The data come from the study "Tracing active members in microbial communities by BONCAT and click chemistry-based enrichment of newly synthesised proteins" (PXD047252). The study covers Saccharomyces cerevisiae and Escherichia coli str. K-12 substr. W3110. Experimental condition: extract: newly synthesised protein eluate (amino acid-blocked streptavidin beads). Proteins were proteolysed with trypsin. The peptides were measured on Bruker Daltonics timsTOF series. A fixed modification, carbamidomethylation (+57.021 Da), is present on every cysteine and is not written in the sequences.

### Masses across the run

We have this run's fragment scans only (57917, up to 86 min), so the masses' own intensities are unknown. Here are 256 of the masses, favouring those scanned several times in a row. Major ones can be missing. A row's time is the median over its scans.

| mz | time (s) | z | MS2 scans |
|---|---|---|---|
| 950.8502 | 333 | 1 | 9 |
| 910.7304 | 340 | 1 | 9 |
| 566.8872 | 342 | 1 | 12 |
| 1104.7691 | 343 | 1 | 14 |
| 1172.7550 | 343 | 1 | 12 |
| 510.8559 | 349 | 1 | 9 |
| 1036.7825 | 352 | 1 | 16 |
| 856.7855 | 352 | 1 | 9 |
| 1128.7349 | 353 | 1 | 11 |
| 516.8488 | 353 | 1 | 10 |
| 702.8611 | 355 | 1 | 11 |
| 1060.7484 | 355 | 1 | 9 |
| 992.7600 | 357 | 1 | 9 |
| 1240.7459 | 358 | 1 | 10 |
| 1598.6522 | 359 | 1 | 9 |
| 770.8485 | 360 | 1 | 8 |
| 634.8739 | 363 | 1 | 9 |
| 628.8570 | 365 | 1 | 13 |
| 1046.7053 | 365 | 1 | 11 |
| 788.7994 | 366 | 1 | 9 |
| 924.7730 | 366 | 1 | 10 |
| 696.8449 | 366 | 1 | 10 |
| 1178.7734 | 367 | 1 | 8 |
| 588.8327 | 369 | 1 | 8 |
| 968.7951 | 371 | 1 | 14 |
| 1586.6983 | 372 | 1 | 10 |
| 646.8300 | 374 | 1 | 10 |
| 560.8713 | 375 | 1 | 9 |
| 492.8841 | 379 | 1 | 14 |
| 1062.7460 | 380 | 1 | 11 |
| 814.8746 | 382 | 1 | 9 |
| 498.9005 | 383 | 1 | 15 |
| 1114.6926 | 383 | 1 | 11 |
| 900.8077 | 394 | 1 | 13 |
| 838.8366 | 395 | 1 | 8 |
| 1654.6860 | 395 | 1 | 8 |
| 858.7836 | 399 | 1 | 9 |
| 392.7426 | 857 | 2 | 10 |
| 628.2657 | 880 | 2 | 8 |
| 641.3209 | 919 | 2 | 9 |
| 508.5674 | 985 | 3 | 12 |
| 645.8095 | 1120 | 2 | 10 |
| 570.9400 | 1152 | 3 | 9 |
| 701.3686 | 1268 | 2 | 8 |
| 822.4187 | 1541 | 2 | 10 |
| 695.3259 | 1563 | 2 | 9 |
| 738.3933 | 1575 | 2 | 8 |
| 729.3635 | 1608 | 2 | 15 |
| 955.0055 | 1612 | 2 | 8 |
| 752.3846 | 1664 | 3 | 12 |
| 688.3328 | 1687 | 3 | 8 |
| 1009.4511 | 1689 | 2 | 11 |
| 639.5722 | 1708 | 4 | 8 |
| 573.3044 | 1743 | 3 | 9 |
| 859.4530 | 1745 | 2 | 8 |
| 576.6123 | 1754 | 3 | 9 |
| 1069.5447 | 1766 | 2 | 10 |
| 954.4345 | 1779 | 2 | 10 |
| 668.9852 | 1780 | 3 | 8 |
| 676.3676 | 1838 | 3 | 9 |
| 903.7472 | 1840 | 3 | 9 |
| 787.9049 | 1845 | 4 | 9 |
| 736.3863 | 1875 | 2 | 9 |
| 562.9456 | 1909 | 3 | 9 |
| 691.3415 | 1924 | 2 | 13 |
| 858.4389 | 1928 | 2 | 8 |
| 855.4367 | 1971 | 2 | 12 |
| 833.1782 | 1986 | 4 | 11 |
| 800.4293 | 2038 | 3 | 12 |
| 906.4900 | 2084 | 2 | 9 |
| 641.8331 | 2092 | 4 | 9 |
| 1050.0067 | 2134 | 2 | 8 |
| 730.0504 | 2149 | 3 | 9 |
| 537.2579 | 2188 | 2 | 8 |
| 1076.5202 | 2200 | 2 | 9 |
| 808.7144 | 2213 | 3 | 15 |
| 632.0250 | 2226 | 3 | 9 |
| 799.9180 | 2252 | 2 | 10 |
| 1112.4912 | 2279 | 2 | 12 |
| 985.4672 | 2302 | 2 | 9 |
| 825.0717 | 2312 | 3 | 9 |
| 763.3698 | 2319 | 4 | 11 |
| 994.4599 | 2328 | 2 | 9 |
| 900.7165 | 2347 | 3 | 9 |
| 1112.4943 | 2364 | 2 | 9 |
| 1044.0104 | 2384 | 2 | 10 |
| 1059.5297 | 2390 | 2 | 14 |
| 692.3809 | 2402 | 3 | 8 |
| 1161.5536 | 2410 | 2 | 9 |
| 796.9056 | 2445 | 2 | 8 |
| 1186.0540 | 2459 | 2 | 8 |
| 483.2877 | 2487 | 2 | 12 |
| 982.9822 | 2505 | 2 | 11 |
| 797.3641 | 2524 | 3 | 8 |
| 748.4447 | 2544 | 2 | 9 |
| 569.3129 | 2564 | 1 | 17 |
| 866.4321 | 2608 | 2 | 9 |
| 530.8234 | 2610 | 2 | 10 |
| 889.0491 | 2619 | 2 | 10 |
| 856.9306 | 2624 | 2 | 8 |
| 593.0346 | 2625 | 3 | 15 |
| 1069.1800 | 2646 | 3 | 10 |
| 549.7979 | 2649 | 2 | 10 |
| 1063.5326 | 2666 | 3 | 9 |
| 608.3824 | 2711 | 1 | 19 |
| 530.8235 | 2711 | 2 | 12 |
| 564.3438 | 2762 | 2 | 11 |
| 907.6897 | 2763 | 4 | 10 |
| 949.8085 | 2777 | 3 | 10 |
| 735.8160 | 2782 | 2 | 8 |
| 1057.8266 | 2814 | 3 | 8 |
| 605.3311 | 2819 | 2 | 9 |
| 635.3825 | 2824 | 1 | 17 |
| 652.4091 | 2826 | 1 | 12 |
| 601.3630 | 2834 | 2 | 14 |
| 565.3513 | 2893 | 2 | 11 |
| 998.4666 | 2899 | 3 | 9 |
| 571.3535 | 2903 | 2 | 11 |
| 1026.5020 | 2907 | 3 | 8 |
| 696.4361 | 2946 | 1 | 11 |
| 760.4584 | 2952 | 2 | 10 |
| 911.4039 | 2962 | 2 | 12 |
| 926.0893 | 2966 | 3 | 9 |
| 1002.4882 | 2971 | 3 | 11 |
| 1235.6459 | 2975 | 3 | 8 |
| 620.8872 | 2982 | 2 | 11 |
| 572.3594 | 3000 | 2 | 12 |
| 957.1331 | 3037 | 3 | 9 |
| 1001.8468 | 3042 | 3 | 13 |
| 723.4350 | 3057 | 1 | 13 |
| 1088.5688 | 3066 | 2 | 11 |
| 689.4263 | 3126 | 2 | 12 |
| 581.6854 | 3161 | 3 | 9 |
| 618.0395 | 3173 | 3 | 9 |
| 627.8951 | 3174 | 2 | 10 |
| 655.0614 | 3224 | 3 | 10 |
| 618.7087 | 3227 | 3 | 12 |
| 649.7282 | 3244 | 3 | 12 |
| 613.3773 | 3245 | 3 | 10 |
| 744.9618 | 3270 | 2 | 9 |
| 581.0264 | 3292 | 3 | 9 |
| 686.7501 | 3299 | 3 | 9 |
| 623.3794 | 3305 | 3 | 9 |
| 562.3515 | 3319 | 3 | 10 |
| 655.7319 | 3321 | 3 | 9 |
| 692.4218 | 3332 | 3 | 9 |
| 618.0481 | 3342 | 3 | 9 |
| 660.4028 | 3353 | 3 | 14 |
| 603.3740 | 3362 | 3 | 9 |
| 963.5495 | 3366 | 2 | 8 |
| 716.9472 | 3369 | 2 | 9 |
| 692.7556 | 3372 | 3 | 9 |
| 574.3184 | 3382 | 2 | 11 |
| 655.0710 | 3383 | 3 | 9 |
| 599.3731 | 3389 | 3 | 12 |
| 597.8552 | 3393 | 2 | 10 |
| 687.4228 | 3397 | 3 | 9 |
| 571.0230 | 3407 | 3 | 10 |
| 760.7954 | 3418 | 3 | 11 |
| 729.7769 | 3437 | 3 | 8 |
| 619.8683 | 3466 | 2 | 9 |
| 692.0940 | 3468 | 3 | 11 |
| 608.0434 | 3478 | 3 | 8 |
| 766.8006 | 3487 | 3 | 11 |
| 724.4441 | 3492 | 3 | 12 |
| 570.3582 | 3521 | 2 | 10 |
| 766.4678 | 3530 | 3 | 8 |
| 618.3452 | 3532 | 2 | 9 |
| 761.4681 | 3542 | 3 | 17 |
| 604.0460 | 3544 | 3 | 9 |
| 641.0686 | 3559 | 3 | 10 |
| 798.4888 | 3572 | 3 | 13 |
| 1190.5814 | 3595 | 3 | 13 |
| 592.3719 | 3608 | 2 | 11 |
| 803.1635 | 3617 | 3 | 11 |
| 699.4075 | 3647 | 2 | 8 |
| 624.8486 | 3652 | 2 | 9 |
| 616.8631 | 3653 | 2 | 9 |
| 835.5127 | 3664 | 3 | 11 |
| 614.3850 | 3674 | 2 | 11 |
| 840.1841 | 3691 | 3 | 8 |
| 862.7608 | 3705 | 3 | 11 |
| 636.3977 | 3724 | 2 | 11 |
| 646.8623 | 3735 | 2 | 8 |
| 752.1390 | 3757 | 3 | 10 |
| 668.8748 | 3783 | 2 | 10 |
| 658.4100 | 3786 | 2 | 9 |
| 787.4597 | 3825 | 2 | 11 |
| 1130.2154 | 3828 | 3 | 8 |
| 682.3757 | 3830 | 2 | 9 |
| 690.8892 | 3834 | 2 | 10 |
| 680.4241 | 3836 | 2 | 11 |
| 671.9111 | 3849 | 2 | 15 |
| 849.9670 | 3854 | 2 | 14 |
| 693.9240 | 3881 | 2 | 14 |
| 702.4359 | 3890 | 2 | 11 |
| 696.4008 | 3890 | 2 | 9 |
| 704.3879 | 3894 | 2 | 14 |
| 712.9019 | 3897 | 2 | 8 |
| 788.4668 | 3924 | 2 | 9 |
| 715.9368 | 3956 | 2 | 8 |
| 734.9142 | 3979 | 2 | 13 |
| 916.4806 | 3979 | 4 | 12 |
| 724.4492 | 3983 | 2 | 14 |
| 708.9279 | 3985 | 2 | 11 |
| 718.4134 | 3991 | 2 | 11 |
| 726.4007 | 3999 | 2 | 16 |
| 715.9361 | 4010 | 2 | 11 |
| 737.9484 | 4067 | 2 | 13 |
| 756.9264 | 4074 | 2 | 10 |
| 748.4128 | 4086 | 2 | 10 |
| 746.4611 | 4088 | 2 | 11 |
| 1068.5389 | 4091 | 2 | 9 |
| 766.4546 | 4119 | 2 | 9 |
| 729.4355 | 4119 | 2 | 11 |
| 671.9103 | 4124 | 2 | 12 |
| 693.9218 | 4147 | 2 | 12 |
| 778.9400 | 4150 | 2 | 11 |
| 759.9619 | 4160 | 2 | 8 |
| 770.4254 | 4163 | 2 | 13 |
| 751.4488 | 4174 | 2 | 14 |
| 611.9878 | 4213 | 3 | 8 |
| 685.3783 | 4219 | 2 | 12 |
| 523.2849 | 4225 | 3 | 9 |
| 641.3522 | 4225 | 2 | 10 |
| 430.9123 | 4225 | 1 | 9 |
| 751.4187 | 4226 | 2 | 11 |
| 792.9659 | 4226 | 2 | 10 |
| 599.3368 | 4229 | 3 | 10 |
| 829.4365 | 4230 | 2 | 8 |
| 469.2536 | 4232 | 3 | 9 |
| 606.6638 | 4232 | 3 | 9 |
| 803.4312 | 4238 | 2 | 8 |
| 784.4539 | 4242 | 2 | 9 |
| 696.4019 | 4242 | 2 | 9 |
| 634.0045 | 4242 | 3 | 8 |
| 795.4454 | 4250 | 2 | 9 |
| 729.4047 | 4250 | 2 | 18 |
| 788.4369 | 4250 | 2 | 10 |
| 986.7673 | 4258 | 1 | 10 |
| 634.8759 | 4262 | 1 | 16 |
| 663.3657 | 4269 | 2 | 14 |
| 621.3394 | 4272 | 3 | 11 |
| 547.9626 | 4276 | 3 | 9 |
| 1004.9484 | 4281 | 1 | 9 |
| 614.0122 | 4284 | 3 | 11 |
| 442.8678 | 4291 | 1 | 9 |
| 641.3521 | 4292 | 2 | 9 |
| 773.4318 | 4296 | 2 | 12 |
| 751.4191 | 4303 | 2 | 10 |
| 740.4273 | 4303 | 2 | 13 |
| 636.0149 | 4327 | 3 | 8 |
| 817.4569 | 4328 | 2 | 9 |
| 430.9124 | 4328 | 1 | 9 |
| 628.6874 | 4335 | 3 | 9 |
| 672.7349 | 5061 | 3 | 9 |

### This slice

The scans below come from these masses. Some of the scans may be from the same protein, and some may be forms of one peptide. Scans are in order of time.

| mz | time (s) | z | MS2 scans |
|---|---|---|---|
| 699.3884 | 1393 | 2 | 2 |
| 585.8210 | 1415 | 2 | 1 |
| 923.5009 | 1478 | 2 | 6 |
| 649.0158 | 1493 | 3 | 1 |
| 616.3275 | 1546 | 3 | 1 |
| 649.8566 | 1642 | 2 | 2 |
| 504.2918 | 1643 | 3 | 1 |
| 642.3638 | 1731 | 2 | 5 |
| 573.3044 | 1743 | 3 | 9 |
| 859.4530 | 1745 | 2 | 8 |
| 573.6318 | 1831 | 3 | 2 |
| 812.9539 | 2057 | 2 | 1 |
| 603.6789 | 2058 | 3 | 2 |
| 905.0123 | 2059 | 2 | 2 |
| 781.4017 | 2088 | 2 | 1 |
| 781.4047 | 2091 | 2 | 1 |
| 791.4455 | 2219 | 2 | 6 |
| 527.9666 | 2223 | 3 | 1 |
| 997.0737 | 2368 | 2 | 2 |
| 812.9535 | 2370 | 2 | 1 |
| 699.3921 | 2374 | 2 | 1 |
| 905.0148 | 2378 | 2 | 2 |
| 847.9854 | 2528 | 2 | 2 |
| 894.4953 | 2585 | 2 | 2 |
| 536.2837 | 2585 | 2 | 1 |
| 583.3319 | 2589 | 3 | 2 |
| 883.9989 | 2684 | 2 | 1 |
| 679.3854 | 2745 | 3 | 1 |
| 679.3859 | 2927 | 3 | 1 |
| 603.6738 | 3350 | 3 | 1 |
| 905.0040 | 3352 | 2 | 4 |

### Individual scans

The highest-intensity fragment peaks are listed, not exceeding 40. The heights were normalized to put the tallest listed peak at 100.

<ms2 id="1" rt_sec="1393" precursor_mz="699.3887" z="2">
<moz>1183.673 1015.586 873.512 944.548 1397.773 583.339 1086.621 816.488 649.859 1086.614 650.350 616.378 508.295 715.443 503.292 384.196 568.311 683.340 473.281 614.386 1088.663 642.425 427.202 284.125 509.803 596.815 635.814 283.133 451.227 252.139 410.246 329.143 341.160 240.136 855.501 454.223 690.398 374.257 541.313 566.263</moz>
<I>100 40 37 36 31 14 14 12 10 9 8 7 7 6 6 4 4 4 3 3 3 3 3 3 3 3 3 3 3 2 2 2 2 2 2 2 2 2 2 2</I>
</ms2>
Peak labels: 240.136 [internal PAA], 284.125 [internal DPA], 454.223 [b5], 503.292 [y4], 508.295 [y10^2], 583.339 [y12-H2O^2], 616.378 [y5], 649.859 [y13^2], 683.340 [b8], 715.443 [y6], 816.488 [y7], 855.501 [y8-H2O], 873.512 [y8], 944.548 [y9], 1015.586 [y10], 1086.621 [y11], 1183.673 [y12], 1397.773 [precursor]
Call: VDPAAAGTVIEKAR (99%)

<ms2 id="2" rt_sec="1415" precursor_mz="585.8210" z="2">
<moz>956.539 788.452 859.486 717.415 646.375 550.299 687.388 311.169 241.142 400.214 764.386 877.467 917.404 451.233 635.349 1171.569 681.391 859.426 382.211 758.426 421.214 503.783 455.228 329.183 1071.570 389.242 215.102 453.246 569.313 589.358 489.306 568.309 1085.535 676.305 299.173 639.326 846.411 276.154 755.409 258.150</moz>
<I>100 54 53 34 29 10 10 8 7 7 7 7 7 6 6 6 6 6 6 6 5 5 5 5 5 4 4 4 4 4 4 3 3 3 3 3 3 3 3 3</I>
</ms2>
Relative to scan 1, this peptide measures about 227.14 Da lighter. Moved by the same mass: that scan's y4 to 276.154 (y2 here), y5 to 389.242 (y3 here), y7 to 589.358 (y5 here), y8 to 646.375 (y6 here), y9 to 717.415 (y7 here).
Peak labels: 215.102 [b2], 276.154 [y2], 311.169 [internal PAAA], 329.183 [internal AGTV], 389.242 [y3], 589.358 [y5], 646.375 [y6], 717.415 [y7], 764.386 [b9-H2O], 788.452 [y8], 859.486 [y9], 877.467 [b10-H2O], 956.539 [y10], 1071.570 [y11]
Call: VDPAAAGTVIEK (99%)

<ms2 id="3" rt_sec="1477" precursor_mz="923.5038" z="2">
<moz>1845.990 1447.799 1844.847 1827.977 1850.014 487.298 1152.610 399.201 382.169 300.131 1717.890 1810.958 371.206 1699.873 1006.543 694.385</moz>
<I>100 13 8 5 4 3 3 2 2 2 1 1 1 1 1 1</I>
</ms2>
Peak labels: 300.131 [b3], 382.169 [b4-NH3], 399.201 [b4], 487.298 [y4], 694.385 [b7], 1152.610 [y9], 1447.799 [y12], 1699.873 [b15], 1845.990 [precursor]
Call: GQNVPVVFFNKEPSRK (90%)

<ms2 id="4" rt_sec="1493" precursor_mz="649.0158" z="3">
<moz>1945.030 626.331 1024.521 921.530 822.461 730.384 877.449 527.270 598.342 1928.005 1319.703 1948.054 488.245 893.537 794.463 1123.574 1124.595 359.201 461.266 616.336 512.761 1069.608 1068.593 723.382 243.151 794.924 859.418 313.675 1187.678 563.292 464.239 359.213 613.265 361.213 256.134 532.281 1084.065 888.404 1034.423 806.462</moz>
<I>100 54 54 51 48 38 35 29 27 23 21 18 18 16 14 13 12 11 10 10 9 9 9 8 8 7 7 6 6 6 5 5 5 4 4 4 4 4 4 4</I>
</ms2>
Peak labels: 313.675 [b6^2], 359.201 [y3], 461.266 [b9^2], 488.245 [y4], 512.761 [y8^2], 527.270 [b5], 598.342 [y5-H2O], 616.336 [y5], 626.331 [b6], 723.382 [b7], 730.384 [y6], 794.463 [a8], 822.461 [b8], 877.449 [y7], 921.530 [b9], 1024.521 [y8], 1068.593 [b10], 1123.574 [y9], 1319.703 [y11], 1945.030 [precursor]
Call: ARGQNVPVVFFNKEPSR (99%)

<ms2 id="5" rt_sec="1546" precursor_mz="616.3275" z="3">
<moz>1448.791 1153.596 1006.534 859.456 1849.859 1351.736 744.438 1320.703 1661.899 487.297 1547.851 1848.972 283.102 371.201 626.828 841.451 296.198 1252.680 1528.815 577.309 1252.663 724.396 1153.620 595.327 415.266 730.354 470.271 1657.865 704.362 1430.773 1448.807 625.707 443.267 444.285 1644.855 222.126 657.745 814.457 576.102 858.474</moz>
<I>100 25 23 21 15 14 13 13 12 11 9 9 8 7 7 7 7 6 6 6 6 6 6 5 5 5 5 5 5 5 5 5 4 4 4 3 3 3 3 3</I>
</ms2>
Relative to scan 3, the neutral mass is about 0.97 Da heavier. The peaks in common include scan 3's y4. Shifted by that mass: that scan's y9 to 1153.596, y12 to 1448.791.
Peak labels: 283.102 [b3-NH3], 296.198 [internal VPV], 443.267 [internal PVVF], 470.271 [y4-NH3], 487.297 [y4], 577.309 [y9^2], 595.327 [b6], 626.828 [y10^2], 744.438 [y6], 841.451 [b8], 859.456 [y7], 1006.534 [y8], 1153.596 [y9], 1252.663 [y10], 1351.736 [y11], 1430.773 [y12-H2O], 1448.791 [y12], 1547.851 [y13], 1644.855 [y14-NH3], 1661.899 [y14]
Call: GQNVPVVFFN[+0.9840]KEPSRK (98%)

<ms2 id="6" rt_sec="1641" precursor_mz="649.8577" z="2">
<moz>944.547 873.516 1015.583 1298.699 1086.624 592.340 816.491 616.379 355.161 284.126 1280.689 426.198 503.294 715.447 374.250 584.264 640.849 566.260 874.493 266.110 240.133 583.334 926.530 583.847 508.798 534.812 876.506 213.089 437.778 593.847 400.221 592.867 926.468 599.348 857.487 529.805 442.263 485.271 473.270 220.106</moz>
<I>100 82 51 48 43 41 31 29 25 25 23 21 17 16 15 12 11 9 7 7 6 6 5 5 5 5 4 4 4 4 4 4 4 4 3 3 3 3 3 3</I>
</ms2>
Compared with scan 1, this peptide measures about 99.06 Da lighter. The peaks in common include that scan's y4, y5, y6, y7, y8, y9, y10 and y11. Shifted by that mass: scan 1's b5 to 355.161 (b4 here), b8 to 584.264 (b7 here).
Peak labels: 213.089 [b2], 240.133 [internal PAA], 266.110 [b3-H2O], 284.126 [b3], 355.161 [b4], 374.250 [y3], 426.198 [b5], 442.263 [internal IEKA], 503.294 [y4], 534.812 [y11-H2O^2], 566.260 [b7-H2O], 583.334 [y12-H2O^2], 584.264 [b7], 592.340 [y12^2], 599.348 [y5-NH3], 616.379 [y5], 640.849 [precursor-H2O^2], 715.447 [y6], 816.491 [y7], 873.516 [y8], 926.530 [y9-H2O], 944.547 [y9], 1015.583 [y10], 1086.624 [y11], 1298.699 [precursor]
Call: DPAAAGTVIEKAR (99%)

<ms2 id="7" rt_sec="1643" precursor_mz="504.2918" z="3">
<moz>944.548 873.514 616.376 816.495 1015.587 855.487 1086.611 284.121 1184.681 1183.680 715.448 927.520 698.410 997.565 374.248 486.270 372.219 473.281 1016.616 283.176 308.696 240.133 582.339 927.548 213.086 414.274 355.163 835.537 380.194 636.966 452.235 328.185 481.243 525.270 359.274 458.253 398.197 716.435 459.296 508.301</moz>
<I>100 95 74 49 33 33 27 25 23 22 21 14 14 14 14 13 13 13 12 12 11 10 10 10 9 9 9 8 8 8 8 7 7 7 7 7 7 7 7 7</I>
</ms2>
Relative to scan 1, the neutral mass is about 113.09 Da heavier. Shared peaks include scan 1's y6, y7, y8, y9, y10, y10^2, y11 and y12.
Peak labels: 213.086 [internal DP], 240.133 [internal PAA], 284.121 [internal DPA], 308.696 [y5^2], 328.185 [b3], 355.163 [internal DPAA], 374.248 [y3], 486.270 [y4-NH3], 508.301 [y10^2], 616.376 [y5], 698.410 [y6-NH3], 715.448 [y6], 816.495 [y7], 873.514 [y8], 927.520 [y9-NH3], 944.548 [y9], 997.565 [y10-H2O], 1015.587 [y10], 1086.611 [y11], 1183.680 [y12], 1184.681 [y12+i]
Call: LVDPAAAGTVIEKAR (99%)

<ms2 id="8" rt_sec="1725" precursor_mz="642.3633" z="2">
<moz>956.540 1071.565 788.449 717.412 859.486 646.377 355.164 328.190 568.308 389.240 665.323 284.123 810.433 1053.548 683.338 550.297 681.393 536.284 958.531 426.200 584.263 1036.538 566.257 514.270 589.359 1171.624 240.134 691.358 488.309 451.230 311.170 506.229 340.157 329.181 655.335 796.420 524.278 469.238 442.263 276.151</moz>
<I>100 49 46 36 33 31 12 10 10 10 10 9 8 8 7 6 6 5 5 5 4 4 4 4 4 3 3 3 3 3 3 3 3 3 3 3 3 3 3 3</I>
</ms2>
Relative to scan 2, the neutral mass is about 113.08 Da heavier. Shared peaks include that scan's y3, y5, y6, y7, y8, y9, y10 and y11. Shifted by that mass: scan 2's b2 to 328.190 (b3 here).
Peak labels: 240.134 [internal PAA], 276.151 [y2], 284.123 [internal DPA], 311.170 [internal PAAA], 328.190 [b3], 329.181 [internal AGTV], 355.164 [internal DPAA], 389.240 [y3], 469.238 [internal PAAAGT], 488.309 [y4], 536.284 [y11^2], 589.359 [y5], 646.377 [y6], 717.412 [y7], 788.449 [y8], 796.420 [b9], 859.486 [y9], 956.540 [y10], 1053.548 [y11-H2O], 1071.565 [y11]
Call: LVDPAAAGTVIEK (99%)

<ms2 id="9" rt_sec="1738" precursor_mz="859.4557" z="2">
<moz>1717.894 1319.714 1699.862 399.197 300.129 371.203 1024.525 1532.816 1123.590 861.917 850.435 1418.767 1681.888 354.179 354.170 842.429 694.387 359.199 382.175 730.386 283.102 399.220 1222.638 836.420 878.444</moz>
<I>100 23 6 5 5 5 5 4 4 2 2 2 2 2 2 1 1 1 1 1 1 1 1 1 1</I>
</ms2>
Against scan 3, this peptide measures about 128.10 Da lighter. Recurring here: that scan's b3, b4 and b7. Moved by the same mass: that scan's y4 to 359.199 (y3 here), y9 to 1024.525 (y8 here), y12 to 1319.714 (y11 here).
Peak labels: 283.102 [b3-NH3], 300.129 [b3], 359.199 [y3], 371.203 [a4], 382.175 [b4-NH3], 399.197 [b4], 694.387 [b7], 730.386 [y6], 850.435 [precursor-H2O^2], 1024.525 [y8], 1123.590 [y9], 1222.638 [y10], 1319.714 [y11], 1418.767 [y12], 1532.816 [y13], 1717.894 [precursor]
Call: GQNVPVVFFNKEPSR (99%)

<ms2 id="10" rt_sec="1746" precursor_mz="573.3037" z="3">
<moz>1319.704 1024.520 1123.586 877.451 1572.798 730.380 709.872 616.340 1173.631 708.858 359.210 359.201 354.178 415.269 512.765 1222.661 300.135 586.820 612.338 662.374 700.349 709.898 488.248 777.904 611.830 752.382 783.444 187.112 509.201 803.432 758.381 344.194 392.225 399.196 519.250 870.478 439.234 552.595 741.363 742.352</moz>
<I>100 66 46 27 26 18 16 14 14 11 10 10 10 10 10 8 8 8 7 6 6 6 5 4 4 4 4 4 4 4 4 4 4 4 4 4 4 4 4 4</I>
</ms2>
Same neutral mass as scan 9, in a different charge state and at about the same time. Shared peaks include that scan's b3, b4, y3, y6, y8, y9, y10 and y11.
Peak labels: 300.135 [b3], 359.201 [y3], 399.196 [b4], 439.234 [y7^2], 488.248 [y4], 512.765 [y8^2], 611.830 [y10^2], 616.340 [y5], 709.898 [y12^2], 730.380 [y6], 877.451 [y7], 1024.520 [y8], 1123.586 [y9], 1222.661 [y10], 1319.704 [y11]
Call: GQNVPVVFFNKEPSR (99%)

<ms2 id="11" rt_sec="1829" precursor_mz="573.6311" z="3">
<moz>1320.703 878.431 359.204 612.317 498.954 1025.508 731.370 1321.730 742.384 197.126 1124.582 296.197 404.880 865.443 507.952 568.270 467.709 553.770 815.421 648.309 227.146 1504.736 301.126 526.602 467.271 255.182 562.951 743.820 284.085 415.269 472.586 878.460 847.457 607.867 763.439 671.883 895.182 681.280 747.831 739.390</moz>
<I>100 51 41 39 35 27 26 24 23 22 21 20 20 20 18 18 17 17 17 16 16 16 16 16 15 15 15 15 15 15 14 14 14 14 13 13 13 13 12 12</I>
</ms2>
Compared with scan 9, this peptide measures about 0.97 Da heavier. Recurring here: that scan's y3. Moved by the same mass: that scan's y6 to 731.370, y8 to 1025.508, y9 to 1124.582, y11 to 1320.703.
Peak labels: 296.197 [internal VPV], 359.204 [y3], 612.317 [y10^2], 731.370 [y6], 878.431 [y7], 1025.508 [y8], 1124.582 [y9], 1320.703 [y11]
Call: GQNVPVVFFN[+0.9840]KEPSR (95%)

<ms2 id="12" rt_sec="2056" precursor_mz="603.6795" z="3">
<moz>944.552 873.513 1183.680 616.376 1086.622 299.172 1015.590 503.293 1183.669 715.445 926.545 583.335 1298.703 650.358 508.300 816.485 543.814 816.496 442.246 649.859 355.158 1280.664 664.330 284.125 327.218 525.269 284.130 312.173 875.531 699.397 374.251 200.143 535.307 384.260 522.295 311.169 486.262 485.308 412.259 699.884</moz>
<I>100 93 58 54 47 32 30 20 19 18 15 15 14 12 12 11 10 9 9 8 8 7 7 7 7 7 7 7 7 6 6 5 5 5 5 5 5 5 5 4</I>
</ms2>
Against scan 7, the neutral mass is about 298.16 Da heavier. Shared peaks include scan 7's y6, y7, y8, y9, y10, y10^2, y11 and y12.
Peak labels: 284.125 [internal DPA], 299.172 [b3], 311.169 [internal PAAA], 374.251 [y3], 384.260 [a4], 412.259 [b4], 486.262 [y4-NH3], 503.293 [y4], 508.300 [y10^2], 535.307 [y11-NH3^2], 543.814 [y11^2], 583.335 [y12-H2O^2], 616.376 [y5], 649.859 [y13^2], 650.358 [y13^2+i], 699.397 [y14^2], 715.445 [y6], 816.496 [y7], 873.513 [y8], 926.545 [y9-H2O], 944.552 [y9], 1015.590 [y10], 1086.622 [y11], 1183.680 [y12], 1298.703 [y13]
Call: AINLVDPAAAGTVIEKAR (99%)

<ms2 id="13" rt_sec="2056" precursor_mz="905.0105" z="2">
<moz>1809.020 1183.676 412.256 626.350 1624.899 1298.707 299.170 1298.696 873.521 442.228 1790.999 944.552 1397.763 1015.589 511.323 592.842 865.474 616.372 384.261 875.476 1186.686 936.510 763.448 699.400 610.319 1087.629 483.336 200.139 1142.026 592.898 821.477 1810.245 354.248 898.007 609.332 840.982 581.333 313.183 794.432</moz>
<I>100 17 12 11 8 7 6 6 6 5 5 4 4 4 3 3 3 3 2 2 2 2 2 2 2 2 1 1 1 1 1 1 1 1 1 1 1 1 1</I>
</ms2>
The same neutral mass as scan 12, in a different charge state and at about the same time. The peaks in common include scan 12's b4, y5, y8, y9, y10, y12, y13 and y14^2.
Peak labels: 299.170 [b3], 384.261 [a4], 412.256 [b4], 442.228 [internal NLVD], 511.323 [b5], 609.332 [b6-NH3], 616.372 [y5], 626.350 [b6], 699.400 [y14^2], 794.432 [b8], 865.474 [b9], 873.521 [y8], 936.510 [b10], 944.552 [y9], 1015.589 [y10], 1183.676 [y12], 1298.707 [y13], 1397.763 [y14], 1624.899 [y16], 1809.020 [precursor]
Call: AINLVDPAAAGTVIEKAR (99%)

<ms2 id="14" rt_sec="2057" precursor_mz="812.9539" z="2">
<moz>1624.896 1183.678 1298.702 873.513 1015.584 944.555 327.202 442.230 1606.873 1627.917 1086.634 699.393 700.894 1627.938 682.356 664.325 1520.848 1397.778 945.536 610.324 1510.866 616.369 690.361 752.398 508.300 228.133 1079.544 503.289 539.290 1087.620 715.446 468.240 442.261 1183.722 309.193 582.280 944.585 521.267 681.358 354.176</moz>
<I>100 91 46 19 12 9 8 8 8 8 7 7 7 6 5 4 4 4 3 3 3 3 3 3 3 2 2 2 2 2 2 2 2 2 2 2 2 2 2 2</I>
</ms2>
Against scan 7, this peptide measures about 114.04 Da heavier. The peaks in common include scan 7's y5, y6, y8, y9, y10, y10^2, y11 and y12. Shifted by that mass: that scan's b3 to 442.230 (b4 here).
Peak labels: 228.133 [b2], 309.193 [b3-H2O], 327.202 [b3], 442.230 [b4], 503.289 [y4], 508.300 [y10^2], 521.267 [b5-H2O], 539.290 [b5], 610.324 [b6], 616.369 [y5], 664.325 [b7-NH3], 681.358 [b7], 699.393 [y14^2], 715.446 [y6], 752.398 [b8], 873.513 [y8], 944.555 [y9], 1015.584 [y10], 1086.634 [y11], 1183.678 [y12], 1298.702 [y13], 1397.778 [y14], 1510.866 [y15], 1624.896 [precursor]
Call: NLVDPAAAGTVIEKAR (99%)

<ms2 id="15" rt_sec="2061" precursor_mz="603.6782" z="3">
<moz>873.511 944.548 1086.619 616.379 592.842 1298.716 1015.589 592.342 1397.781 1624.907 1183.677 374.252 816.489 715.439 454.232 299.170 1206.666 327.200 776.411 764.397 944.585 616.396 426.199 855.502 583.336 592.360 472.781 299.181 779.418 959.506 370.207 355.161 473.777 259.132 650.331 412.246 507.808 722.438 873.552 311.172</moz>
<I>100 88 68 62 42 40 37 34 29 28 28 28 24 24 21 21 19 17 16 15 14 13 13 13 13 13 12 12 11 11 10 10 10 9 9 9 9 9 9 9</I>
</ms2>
The same precursor as scan 12 and at about the same time. Shared peaks include scan 12's y6, y7, y8, y9, y10, y11, y12 and y13.
Peak labels: 299.170 [b3], 311.172 [internal PAAA], 327.200 [internal NLV], 355.161 [internal DPAA], 374.252 [y3], 472.781 [y9^2], 583.336 [y12-H2O^2], 592.342 [y12^2], 592.842 [y12^2+i], 616.379 [y5], 715.439 [y6], 816.489 [y7], 855.502 [y8-H2O], 873.511 [y8], 944.548 [y9], 1015.589 [y10], 1086.619 [y11], 1183.677 [y12], 1298.716 [y13], 1397.781 [y14], 1624.907 [y16]
Call: AINLVDPAAAGTVIEKAR (99%)

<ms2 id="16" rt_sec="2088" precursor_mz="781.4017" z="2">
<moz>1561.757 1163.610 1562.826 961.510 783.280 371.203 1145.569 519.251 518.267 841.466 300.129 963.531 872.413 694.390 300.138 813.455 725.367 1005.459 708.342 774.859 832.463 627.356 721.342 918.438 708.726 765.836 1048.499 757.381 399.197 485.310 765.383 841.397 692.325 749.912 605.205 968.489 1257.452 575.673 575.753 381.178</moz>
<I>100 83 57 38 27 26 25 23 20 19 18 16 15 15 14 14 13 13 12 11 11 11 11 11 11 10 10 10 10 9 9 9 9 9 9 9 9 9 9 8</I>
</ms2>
Relative to scan 10, the neutral mass is about 156.10 Da lighter. Recurring here: scan 10's b3 and b4. Shifted by that mass: scan 10's y7 to 721.342 (y6 here), y11 to 1163.610 (y10 here).
Peak labels: 300.129 [b3], 371.203 [a4], 399.197 [b4], 519.251 [internal FNKE], 694.390 [b7], 721.342 [y6], 813.455 [a8], 841.466 [b8], 1163.610 [y10]
Call: GQNVPVVFFNKEPS (60%)

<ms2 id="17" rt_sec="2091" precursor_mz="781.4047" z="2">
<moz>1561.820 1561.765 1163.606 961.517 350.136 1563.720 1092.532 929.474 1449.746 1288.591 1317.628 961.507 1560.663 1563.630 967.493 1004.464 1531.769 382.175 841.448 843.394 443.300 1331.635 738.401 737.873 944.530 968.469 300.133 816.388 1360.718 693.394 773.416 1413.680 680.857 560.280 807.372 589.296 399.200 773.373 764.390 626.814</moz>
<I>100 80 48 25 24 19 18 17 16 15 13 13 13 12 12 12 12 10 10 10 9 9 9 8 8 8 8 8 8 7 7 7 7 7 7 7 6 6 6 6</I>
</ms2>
Against scan 10, the neutral mass is about 156.09 Da lighter. Recurring here: scan 10's b3 and b4. Shifted by that mass: scan 10's y9 to 967.493 (y8 here), y11 to 1163.606 (y10 here).
Peak labels: 300.133 [b3], 382.175 [b4-NH3], 399.200 [b4], 841.448 [b8], 967.493 [y8], 1163.606 [y10]
Call: GQNVPVVFFNKEPS (70%)

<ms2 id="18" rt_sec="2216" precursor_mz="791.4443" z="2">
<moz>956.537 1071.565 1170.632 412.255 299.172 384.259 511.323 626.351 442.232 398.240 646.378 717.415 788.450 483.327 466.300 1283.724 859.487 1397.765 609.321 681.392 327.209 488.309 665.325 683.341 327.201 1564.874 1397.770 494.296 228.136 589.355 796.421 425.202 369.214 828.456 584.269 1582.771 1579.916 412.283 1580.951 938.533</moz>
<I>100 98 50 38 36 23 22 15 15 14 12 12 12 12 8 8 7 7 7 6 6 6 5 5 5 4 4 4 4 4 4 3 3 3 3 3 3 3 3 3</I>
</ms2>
Compared with scan 13, the neutral mass is about 227.13 Da lighter. Recurring here: scan 13's b3, b4, b5 and b6. Shifted by that mass: scan 13's y8 to 646.378 (y6 here), y9 to 717.415 (y7 here), y10 to 788.450 (y8 here), y12 to 956.537 (y10 here), y13 to 1071.565 (y11 here).
Peak labels: 228.136 [internal IN], 299.172 [b3], 327.201 [internal NLV], 384.259 [a4], 412.255 [b4], 442.232 [internal NLVD], 483.327 [a5], 488.309 [y4], 494.296 [b5-NH3], 511.323 [b5], 589.355 [y5], 609.321 [b6-NH3], 626.351 [b6], 646.378 [y6], 717.415 [y7], 788.450 [y8], 859.487 [y9], 938.533 [y10-H2O], 956.537 [y10], 1071.565 [y11], 1170.632 [y12], 1283.724 [y13], 1397.765 [y14]
Call: AINLVDPAAAGTVIEK (99%)

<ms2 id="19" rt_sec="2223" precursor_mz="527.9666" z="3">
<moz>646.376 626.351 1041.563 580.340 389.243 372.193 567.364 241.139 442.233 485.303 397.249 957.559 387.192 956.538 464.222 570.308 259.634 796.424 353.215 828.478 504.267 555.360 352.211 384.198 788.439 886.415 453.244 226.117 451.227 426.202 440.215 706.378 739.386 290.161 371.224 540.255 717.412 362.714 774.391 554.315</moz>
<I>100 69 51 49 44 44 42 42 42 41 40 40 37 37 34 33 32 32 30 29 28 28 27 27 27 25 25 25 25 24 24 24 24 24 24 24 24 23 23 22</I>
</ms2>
Same neutral mass as scan 18, in a different charge state and at about the same time. Recurring here: scan 18's b6, y6, y7 and y10.
Peak labels: 371.224 [y3-H2O], 389.243 [y3], 626.351 [b6], 646.376 [y6], 706.378 [b7-NH3], 717.412 [y7], 956.538 [y10]
Call: AINLVDPAAAGTVIEK (90%)

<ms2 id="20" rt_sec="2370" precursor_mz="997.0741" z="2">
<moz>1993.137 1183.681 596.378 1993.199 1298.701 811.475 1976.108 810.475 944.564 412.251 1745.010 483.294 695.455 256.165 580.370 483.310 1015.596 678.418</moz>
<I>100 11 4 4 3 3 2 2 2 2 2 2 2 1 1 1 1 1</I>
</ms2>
Compared with scan 12, the neutral mass is about 184.12 Da heavier. Shared peaks include that scan's y9, y10, y12 and y13. Moved by the same mass: scan 12's b3 to 483.294 (b5 here), b4 to 596.378 (b6 here).
Peak labels: 256.165 [b3], 483.294 [b5], 596.378 [b6], 678.418 [b7-NH3], 695.455 [b7], 810.475 [b8], 944.564 [y9], 1015.596 [y10], 1183.681 [y12], 1298.701 [y13]
Call: ALAINLVDPAAAGTVIEKAR (90%)

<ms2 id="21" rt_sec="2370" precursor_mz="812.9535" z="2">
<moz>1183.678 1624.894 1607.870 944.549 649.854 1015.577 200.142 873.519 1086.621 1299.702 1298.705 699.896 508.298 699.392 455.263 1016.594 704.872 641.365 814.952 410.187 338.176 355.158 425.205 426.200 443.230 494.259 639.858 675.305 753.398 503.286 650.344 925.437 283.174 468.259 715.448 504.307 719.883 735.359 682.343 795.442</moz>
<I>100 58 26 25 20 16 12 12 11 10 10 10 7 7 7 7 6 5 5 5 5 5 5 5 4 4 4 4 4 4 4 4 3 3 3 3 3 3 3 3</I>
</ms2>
The same precursor as scan 14, but 5 min later. Shared peaks include that scan's y8, y9, y10, y10^2, y11, y12, y13 and y14^2.
Peak labels: 200.142 [a2], 355.158 [internal DPAA], 425.205 [b4-NH3], 503.286 [y4], 508.298 [y10^2], 649.854 [y13^2], 699.392 [y14^2], 699.896 [y14^2+i], 715.448 [y6], 735.359 [b8-NH3], 873.519 [y8], 944.549 [y9], 1015.577 [y10], 1086.621 [y11], 1183.678 [y12], 1298.705 [y13], 1299.702 [y13+i], 1624.894 [precursor]
Call: NLVDPAAAGTVIEKAR (99%)

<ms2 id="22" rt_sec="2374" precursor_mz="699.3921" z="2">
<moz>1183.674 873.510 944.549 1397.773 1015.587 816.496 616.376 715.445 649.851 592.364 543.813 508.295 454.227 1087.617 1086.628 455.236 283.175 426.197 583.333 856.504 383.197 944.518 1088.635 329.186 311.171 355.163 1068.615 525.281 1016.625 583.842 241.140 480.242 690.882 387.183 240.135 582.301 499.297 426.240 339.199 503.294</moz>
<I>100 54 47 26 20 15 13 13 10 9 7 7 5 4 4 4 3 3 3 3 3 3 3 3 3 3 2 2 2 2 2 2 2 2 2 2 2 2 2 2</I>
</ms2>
The same precursor as scan 1, but 16 min later. Shared peaks include scan 1's y7, y8, y9, y10, y10^2, y11, y12 and y13^2.
Peak labels: 240.135 [internal PAA], 311.171 [internal PAAA], 355.163 [internal DPAA], 383.197 [b4], 454.227 [b5], 499.297 [y10-H2O^2], 503.294 [y4], 508.295 [y10^2], 543.813 [y11^2], 583.333 [y12-H2O^2], 616.376 [y5], 649.851 [y13^2], 690.882 [precursor-NH3^2], 715.445 [y6], 816.496 [y7], 856.504 [y8-NH3], 873.510 [y8], 944.549 [y9], 1015.587 [y10], 1068.615 [y11-H2O], 1086.628 [y11], 1183.674 [y12], 1397.773 [precursor]
Call: VDPAAAGTVIEKAR (99%)

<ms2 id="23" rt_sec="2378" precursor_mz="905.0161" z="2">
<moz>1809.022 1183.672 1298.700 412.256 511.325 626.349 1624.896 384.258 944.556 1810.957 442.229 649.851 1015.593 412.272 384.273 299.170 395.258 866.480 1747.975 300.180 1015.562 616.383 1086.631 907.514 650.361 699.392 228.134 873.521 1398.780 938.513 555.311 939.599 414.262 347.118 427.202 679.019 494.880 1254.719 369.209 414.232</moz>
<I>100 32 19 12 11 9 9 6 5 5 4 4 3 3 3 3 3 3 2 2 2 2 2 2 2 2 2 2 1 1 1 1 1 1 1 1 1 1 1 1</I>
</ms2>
The same neutral mass as scan 12, at another charge, but 5 min later. Shared peaks include that scan's y8, y9, y10, y11, y12, y13, y13^2 and y14^2.
Peak labels: 228.134 [internal IN], 299.170 [b3], 384.258 [a4], 412.256 [b4], 442.229 [internal NLVD], 511.325 [b5], 616.383 [y5], 626.349 [b6], 649.851 [y13^2], 699.392 [y14^2], 873.521 [y8], 944.556 [y9], 1015.593 [y10], 1086.631 [y11], 1183.672 [y12], 1298.700 [y13], 1624.896 [y16], 1809.022 [precursor]
Call: AINLVDPAAAGTVIEKAR (99%)

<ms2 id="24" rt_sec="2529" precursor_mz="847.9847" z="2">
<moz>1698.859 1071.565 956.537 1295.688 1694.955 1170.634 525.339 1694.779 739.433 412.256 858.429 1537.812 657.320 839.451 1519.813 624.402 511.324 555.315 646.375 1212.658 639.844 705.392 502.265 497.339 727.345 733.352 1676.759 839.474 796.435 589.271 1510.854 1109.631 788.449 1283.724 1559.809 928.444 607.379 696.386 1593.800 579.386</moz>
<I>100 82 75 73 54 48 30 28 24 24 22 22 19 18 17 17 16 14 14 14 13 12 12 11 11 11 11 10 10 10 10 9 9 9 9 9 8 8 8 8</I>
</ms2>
Against scan 19, the neutral mass is about 113.08 Da heavier. Recurring here: scan 19's y6 and y10. Moved by the same mass: scan 19's b6 to 739.433 (b7 here).
Peak labels: 412.256 [b4], 525.339 [b5], 607.379 [b6-NH3], 624.402 [b6], 646.375 [y6], 739.433 [b7], 788.449 [y8], 839.474 [precursor-NH3^2], 956.537 [y10], 1071.565 [y11], 1170.634 [y12], 1283.724 [y13], 1510.854 [y15], 1694.955 [precursor]
Call: LAINLVDPAAAGTVIEK (90%)

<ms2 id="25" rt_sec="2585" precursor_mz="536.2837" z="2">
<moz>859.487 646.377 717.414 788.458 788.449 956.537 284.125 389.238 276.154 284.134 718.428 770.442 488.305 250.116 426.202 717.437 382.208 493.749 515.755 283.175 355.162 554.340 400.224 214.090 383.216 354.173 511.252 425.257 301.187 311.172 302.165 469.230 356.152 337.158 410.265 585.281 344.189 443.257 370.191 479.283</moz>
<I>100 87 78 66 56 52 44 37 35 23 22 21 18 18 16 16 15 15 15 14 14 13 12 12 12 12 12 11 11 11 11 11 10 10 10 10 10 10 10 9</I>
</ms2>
Compared with scan 2, this peptide measures about 99.07 Da lighter. The peaks in common include scan 2's y2, y3, y6, y7, y8, y9 and y10.
Peak labels: 276.154 [y2], 284.125 [b3], 311.172 [internal PAAA], 355.162 [b4], 389.238 [y3], 426.202 [b5], 488.305 [y4], 646.377 [y6], 717.414 [y7], 770.442 [y8-H2O], 788.449 [y8], 859.487 [y9], 956.537 [y10]
Call: DPAAAGTVIEK (99%)

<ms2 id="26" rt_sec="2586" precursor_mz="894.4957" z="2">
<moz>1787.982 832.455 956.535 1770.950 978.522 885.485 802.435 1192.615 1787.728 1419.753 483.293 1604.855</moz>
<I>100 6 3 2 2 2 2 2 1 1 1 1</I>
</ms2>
Peak labels: 483.293 [b5], 802.435 [y16^2], 832.455 [b8], 885.485 [precursor-H2O^2], 956.535 [y10], 1192.615 [y12], 1419.753 [y14], 1787.982 [precursor]
Call: ALAINLVDPAAAGTVIEK + a sodium ion in place of a proton (+21.982 Da) (site open) (40%)

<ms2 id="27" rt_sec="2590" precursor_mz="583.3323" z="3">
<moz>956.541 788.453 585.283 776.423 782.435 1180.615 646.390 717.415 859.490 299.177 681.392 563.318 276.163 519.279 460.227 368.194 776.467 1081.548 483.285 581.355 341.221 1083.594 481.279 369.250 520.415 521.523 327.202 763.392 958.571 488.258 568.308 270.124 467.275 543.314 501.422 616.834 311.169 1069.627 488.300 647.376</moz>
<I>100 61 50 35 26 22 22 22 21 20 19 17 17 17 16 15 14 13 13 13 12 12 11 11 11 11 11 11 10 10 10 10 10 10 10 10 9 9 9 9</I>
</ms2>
Peak labels: 311.169 [internal PAAA], 327.202 [internal NLV], 341.221 [internal INL], 368.194 [internal PAAAG], 369.250 [b4], 568.308 [y12-NH3^2], 717.415 [y7], 782.435 [y16^2], 788.453 [y8], 859.490 [y9], 956.541 [y10]
Call: ALAINLVD[-18.0106]PAAAGTVIEK (40%)

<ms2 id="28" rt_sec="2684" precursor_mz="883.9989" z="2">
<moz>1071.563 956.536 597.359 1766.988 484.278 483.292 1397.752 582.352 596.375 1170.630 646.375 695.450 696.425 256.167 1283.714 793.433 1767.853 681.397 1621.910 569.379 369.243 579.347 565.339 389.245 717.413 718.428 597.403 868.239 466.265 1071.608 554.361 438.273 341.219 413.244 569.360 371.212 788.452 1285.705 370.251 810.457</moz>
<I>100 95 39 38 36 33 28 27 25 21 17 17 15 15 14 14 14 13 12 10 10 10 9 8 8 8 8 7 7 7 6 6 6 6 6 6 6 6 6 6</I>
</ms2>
Peak labels: 256.167 [b3], 341.219 [internal INL], 369.243 [b4], 389.245 [y3], 466.265 [b5-NH3], 483.292 [b5], 579.347 [b6-NH3], 596.375 [b6], 646.375 [y6], 695.450 [b7], 717.413 [y7], 788.452 [y8], 793.433 [b8-NH3], 810.457 [b8], 956.536 [y10], 1071.563 [y11], 1170.630 [y12], 1283.714 [y13], 1397.752 [y14]
Call: ALAINLVDPAAAGTVIEK via the M+1 peak (85%)

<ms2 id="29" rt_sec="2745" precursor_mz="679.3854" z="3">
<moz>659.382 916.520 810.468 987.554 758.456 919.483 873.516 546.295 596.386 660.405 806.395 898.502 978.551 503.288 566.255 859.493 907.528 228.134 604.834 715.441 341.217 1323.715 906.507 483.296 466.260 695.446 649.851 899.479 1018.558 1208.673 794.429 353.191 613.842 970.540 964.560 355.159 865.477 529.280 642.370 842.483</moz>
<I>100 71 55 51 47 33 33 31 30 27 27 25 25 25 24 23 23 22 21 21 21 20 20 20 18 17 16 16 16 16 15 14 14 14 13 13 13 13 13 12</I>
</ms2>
Compared with scan 20, this peptide measures about 43.00 Da heavier. Shared peaks include that scan's b5, b6, b7 and b8. Shifted by that mass: scan 20's y9 to 987.554.
Peak labels: 228.134 [internal IN], 341.217 [internal INL], 355.159 [internal DPAA], 466.260 [b5-NH3], 483.296 [b5], 529.280 [y4-NH3], 546.295 [y4], 596.386 [b6], 604.834 [y12-H2O^2], 613.842 [y12^2], 659.382 [y5], 695.446 [b7], 758.456 [y6], 810.468 [b8], 842.483 [y7-NH3], 859.493 [y7], 898.502 [y8-H2O], 899.479 [y8-NH3], 907.528 [b9], 916.520 [y8], 970.540 [y9-NH3], 978.551 [b10], 987.554 [y9], 1208.673 [y12-H2O], 1323.715 [y13-H2O]
Call: ALAINLVDPAAAGTVIEK[+43.0058]AR (90%)

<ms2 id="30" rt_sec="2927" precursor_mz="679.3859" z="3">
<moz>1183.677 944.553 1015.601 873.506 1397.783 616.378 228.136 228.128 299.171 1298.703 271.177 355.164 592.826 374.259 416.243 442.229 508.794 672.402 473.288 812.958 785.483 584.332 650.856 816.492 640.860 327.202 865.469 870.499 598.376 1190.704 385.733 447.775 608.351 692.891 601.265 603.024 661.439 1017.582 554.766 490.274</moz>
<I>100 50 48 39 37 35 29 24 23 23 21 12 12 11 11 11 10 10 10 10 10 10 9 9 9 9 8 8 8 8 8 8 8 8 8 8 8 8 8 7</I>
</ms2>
Compared with scan 20, this peptide measures about 43.00 Da heavier. Shared peaks include that scan's y9, y10, y12 and y13. Moved by the same mass: scan 20's b3 to 299.171.
Peak labels: 228.136 [b2], 271.177 [a3], 299.171 [b3], 327.202 [internal NLV], 355.164 [internal DPAA], 442.229 [internal NLVD], 598.376 [y5-H2O], 616.378 [y5], 640.860 [y13-H2O^2], 812.958 [y16^2], 816.492 [y7], 873.506 [y8], 944.553 [y9], 1015.601 [y10], 1183.677 [y12], 1298.703 [y13], 1397.783 [y14]
Call: [+43.0058]-ALAINLVDPAAAGTVIEKAR (80%)

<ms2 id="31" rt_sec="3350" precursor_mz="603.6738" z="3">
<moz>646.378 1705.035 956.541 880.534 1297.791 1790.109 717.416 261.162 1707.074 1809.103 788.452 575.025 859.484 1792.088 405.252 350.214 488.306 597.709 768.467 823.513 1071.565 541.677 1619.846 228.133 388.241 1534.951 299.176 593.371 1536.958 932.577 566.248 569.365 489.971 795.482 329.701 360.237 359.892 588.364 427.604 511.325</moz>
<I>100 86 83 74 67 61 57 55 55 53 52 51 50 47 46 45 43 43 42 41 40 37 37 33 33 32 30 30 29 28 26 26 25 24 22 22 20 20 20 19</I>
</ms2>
Against scan 24, the neutral mass is about 114.04 Da heavier. The peaks in common include scan 24's y6, y8, y10 and y11.
Peak labels: 228.133 [b2], 299.176 [b3], 488.306 [y4], 646.378 [y6], 717.416 [y7], 788.452 [y8], 859.484 [y9], 956.541 [y10], 1071.565 [y11]
Call: [+43.0058]-ALAINLVDPAAAGTVIEK (80%)

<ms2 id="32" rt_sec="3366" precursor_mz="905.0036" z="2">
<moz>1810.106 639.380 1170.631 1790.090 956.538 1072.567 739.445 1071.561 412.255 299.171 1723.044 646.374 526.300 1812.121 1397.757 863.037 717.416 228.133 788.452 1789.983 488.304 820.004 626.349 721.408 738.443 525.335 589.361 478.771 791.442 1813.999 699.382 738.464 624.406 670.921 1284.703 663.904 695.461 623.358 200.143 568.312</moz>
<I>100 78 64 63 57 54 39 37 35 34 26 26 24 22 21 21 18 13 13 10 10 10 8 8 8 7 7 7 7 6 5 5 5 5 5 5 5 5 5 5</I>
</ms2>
Relative to scan 24, the neutral mass is about 114.04 Da heavier. Shared peaks include scan 24's y6, y8, y10, y11 and y12. Moved by the same mass: that scan's b4 to 526.300 (b5 here), b5 to 639.380 (b6 here), b6 to 738.443 (b7 here), y13 to 1397.757 (y14 here).
Peak labels: 228.133 [b2], 299.171 [b3], 412.255 [b4], 478.771 [y10^2], 488.304 [y4], 526.300 [b5], 589.361 [y5], 639.380 [b6], 646.374 [y6], 699.382 [y14^2], 717.416 [y7], 738.443 [b7], 788.452 [y8], 791.442 [y16^2], 956.538 [y10], 1071.561 [y11], 1170.631 [y12], 1397.757 [y14]
Call: [+43.0058]-ALAINLVDPAAAGTVIEK (85%)

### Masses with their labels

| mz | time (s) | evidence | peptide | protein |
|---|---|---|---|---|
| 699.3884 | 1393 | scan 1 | VDPAAAGTVIEKAR | mglB |
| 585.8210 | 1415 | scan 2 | VDPAAAGTVIEK | mglB |
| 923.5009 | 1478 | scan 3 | GQNVPVVFFNKEPSRK | mglB |
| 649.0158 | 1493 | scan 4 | ARGQNVPVVFFNKEPSR | mglB |
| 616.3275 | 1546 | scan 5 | GQNVPVVFFN[+0.9840]KEPSRK | mglB |
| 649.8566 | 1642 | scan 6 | DPAAAGTVIEKAR | mglB |
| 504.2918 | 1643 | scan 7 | LVDPAAAGTVIEKAR | mglB |
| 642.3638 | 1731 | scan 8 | LVDPAAAGTVIEK | mglB |
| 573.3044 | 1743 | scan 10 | GQNVPVVFFNKEPSR | mglB |
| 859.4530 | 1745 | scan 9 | GQNVPVVFFNKEPSR | mglB |
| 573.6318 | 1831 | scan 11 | GQNVPVVFFN[+0.9840]KEPSR | mglB |
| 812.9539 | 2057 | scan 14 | NLVDPAAAGTVIEKAR | mglB |
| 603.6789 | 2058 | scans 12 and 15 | AINLVDPAAAGTVIEKAR | mglB |
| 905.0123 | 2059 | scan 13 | AINLVDPAAAGTVIEKAR | mglB |
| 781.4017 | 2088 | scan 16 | GQNVPVVFFNKEPS (uncertain) | mglB, if the peptide is right |
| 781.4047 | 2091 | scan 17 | GQNVPVVFFNKEPS (uncertain) | mglB, if the peptide is right |
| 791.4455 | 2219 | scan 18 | AINLVDPAAAGTVIEK | mglB |
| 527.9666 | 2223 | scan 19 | AINLVDPAAAGTVIEK | mglB |
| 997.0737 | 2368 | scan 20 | ALAINLVDPAAAGTVIEKAR | mglB |
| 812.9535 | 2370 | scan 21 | NLVDPAAAGTVIEKAR | mglB |
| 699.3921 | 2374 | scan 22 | VDPAAAGTVIEKAR | mglB |
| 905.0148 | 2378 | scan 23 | AINLVDPAAAGTVIEKAR | mglB |
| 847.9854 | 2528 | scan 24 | LAINLVDPAAAGTVIEK | mglB |
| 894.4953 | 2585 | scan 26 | ALAINLVDPAAAGTVIEK, carrying a sodium ion in place of a proton (+21.982 Da) at an undetermined site (only a guess) | mglB, if the peptide is right |
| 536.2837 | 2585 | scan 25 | DPAAAGTVIEK | mglB |
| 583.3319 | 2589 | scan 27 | ALAINLVD[-18.0106]PAAAGTVIEK (only a guess) | mglB, if the peptide is right |
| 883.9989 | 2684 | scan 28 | ALAINLVDPAAAGTVIEK via the M+1 peak | mglB |
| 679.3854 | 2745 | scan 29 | ALAINLVDPAAAGTVIEK[+43.0058]AR | mglB |
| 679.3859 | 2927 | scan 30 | [+43.0058]-ALAINLVDPAAAGTVIEKAR (uncertain) | mglB, if the peptide is right |
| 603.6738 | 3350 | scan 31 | [+43.0058]-ALAINLVDPAAAGTVIEK (uncertain) | mglB, if the peptide is right |
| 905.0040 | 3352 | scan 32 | [+43.0058]-ALAINLVDPAAAGTVIEK | mglB |

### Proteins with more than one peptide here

- Scans 1, 2, 3, 4, 5, 6, 7, 8, 9, 10, 11, 12, 13, 14, 15, 18, 19, 20, 21, 22, 23, 24, 25, 28, 29 and 32: 15 peptides of D-galactose/methyl-galactoside binding periplasmic protein MglB (mglB, P0AEE5). These scans cover residues 85-120 of its 332 residues. Scans 16, 17, 26, 27, 30 and 31 may belong here too.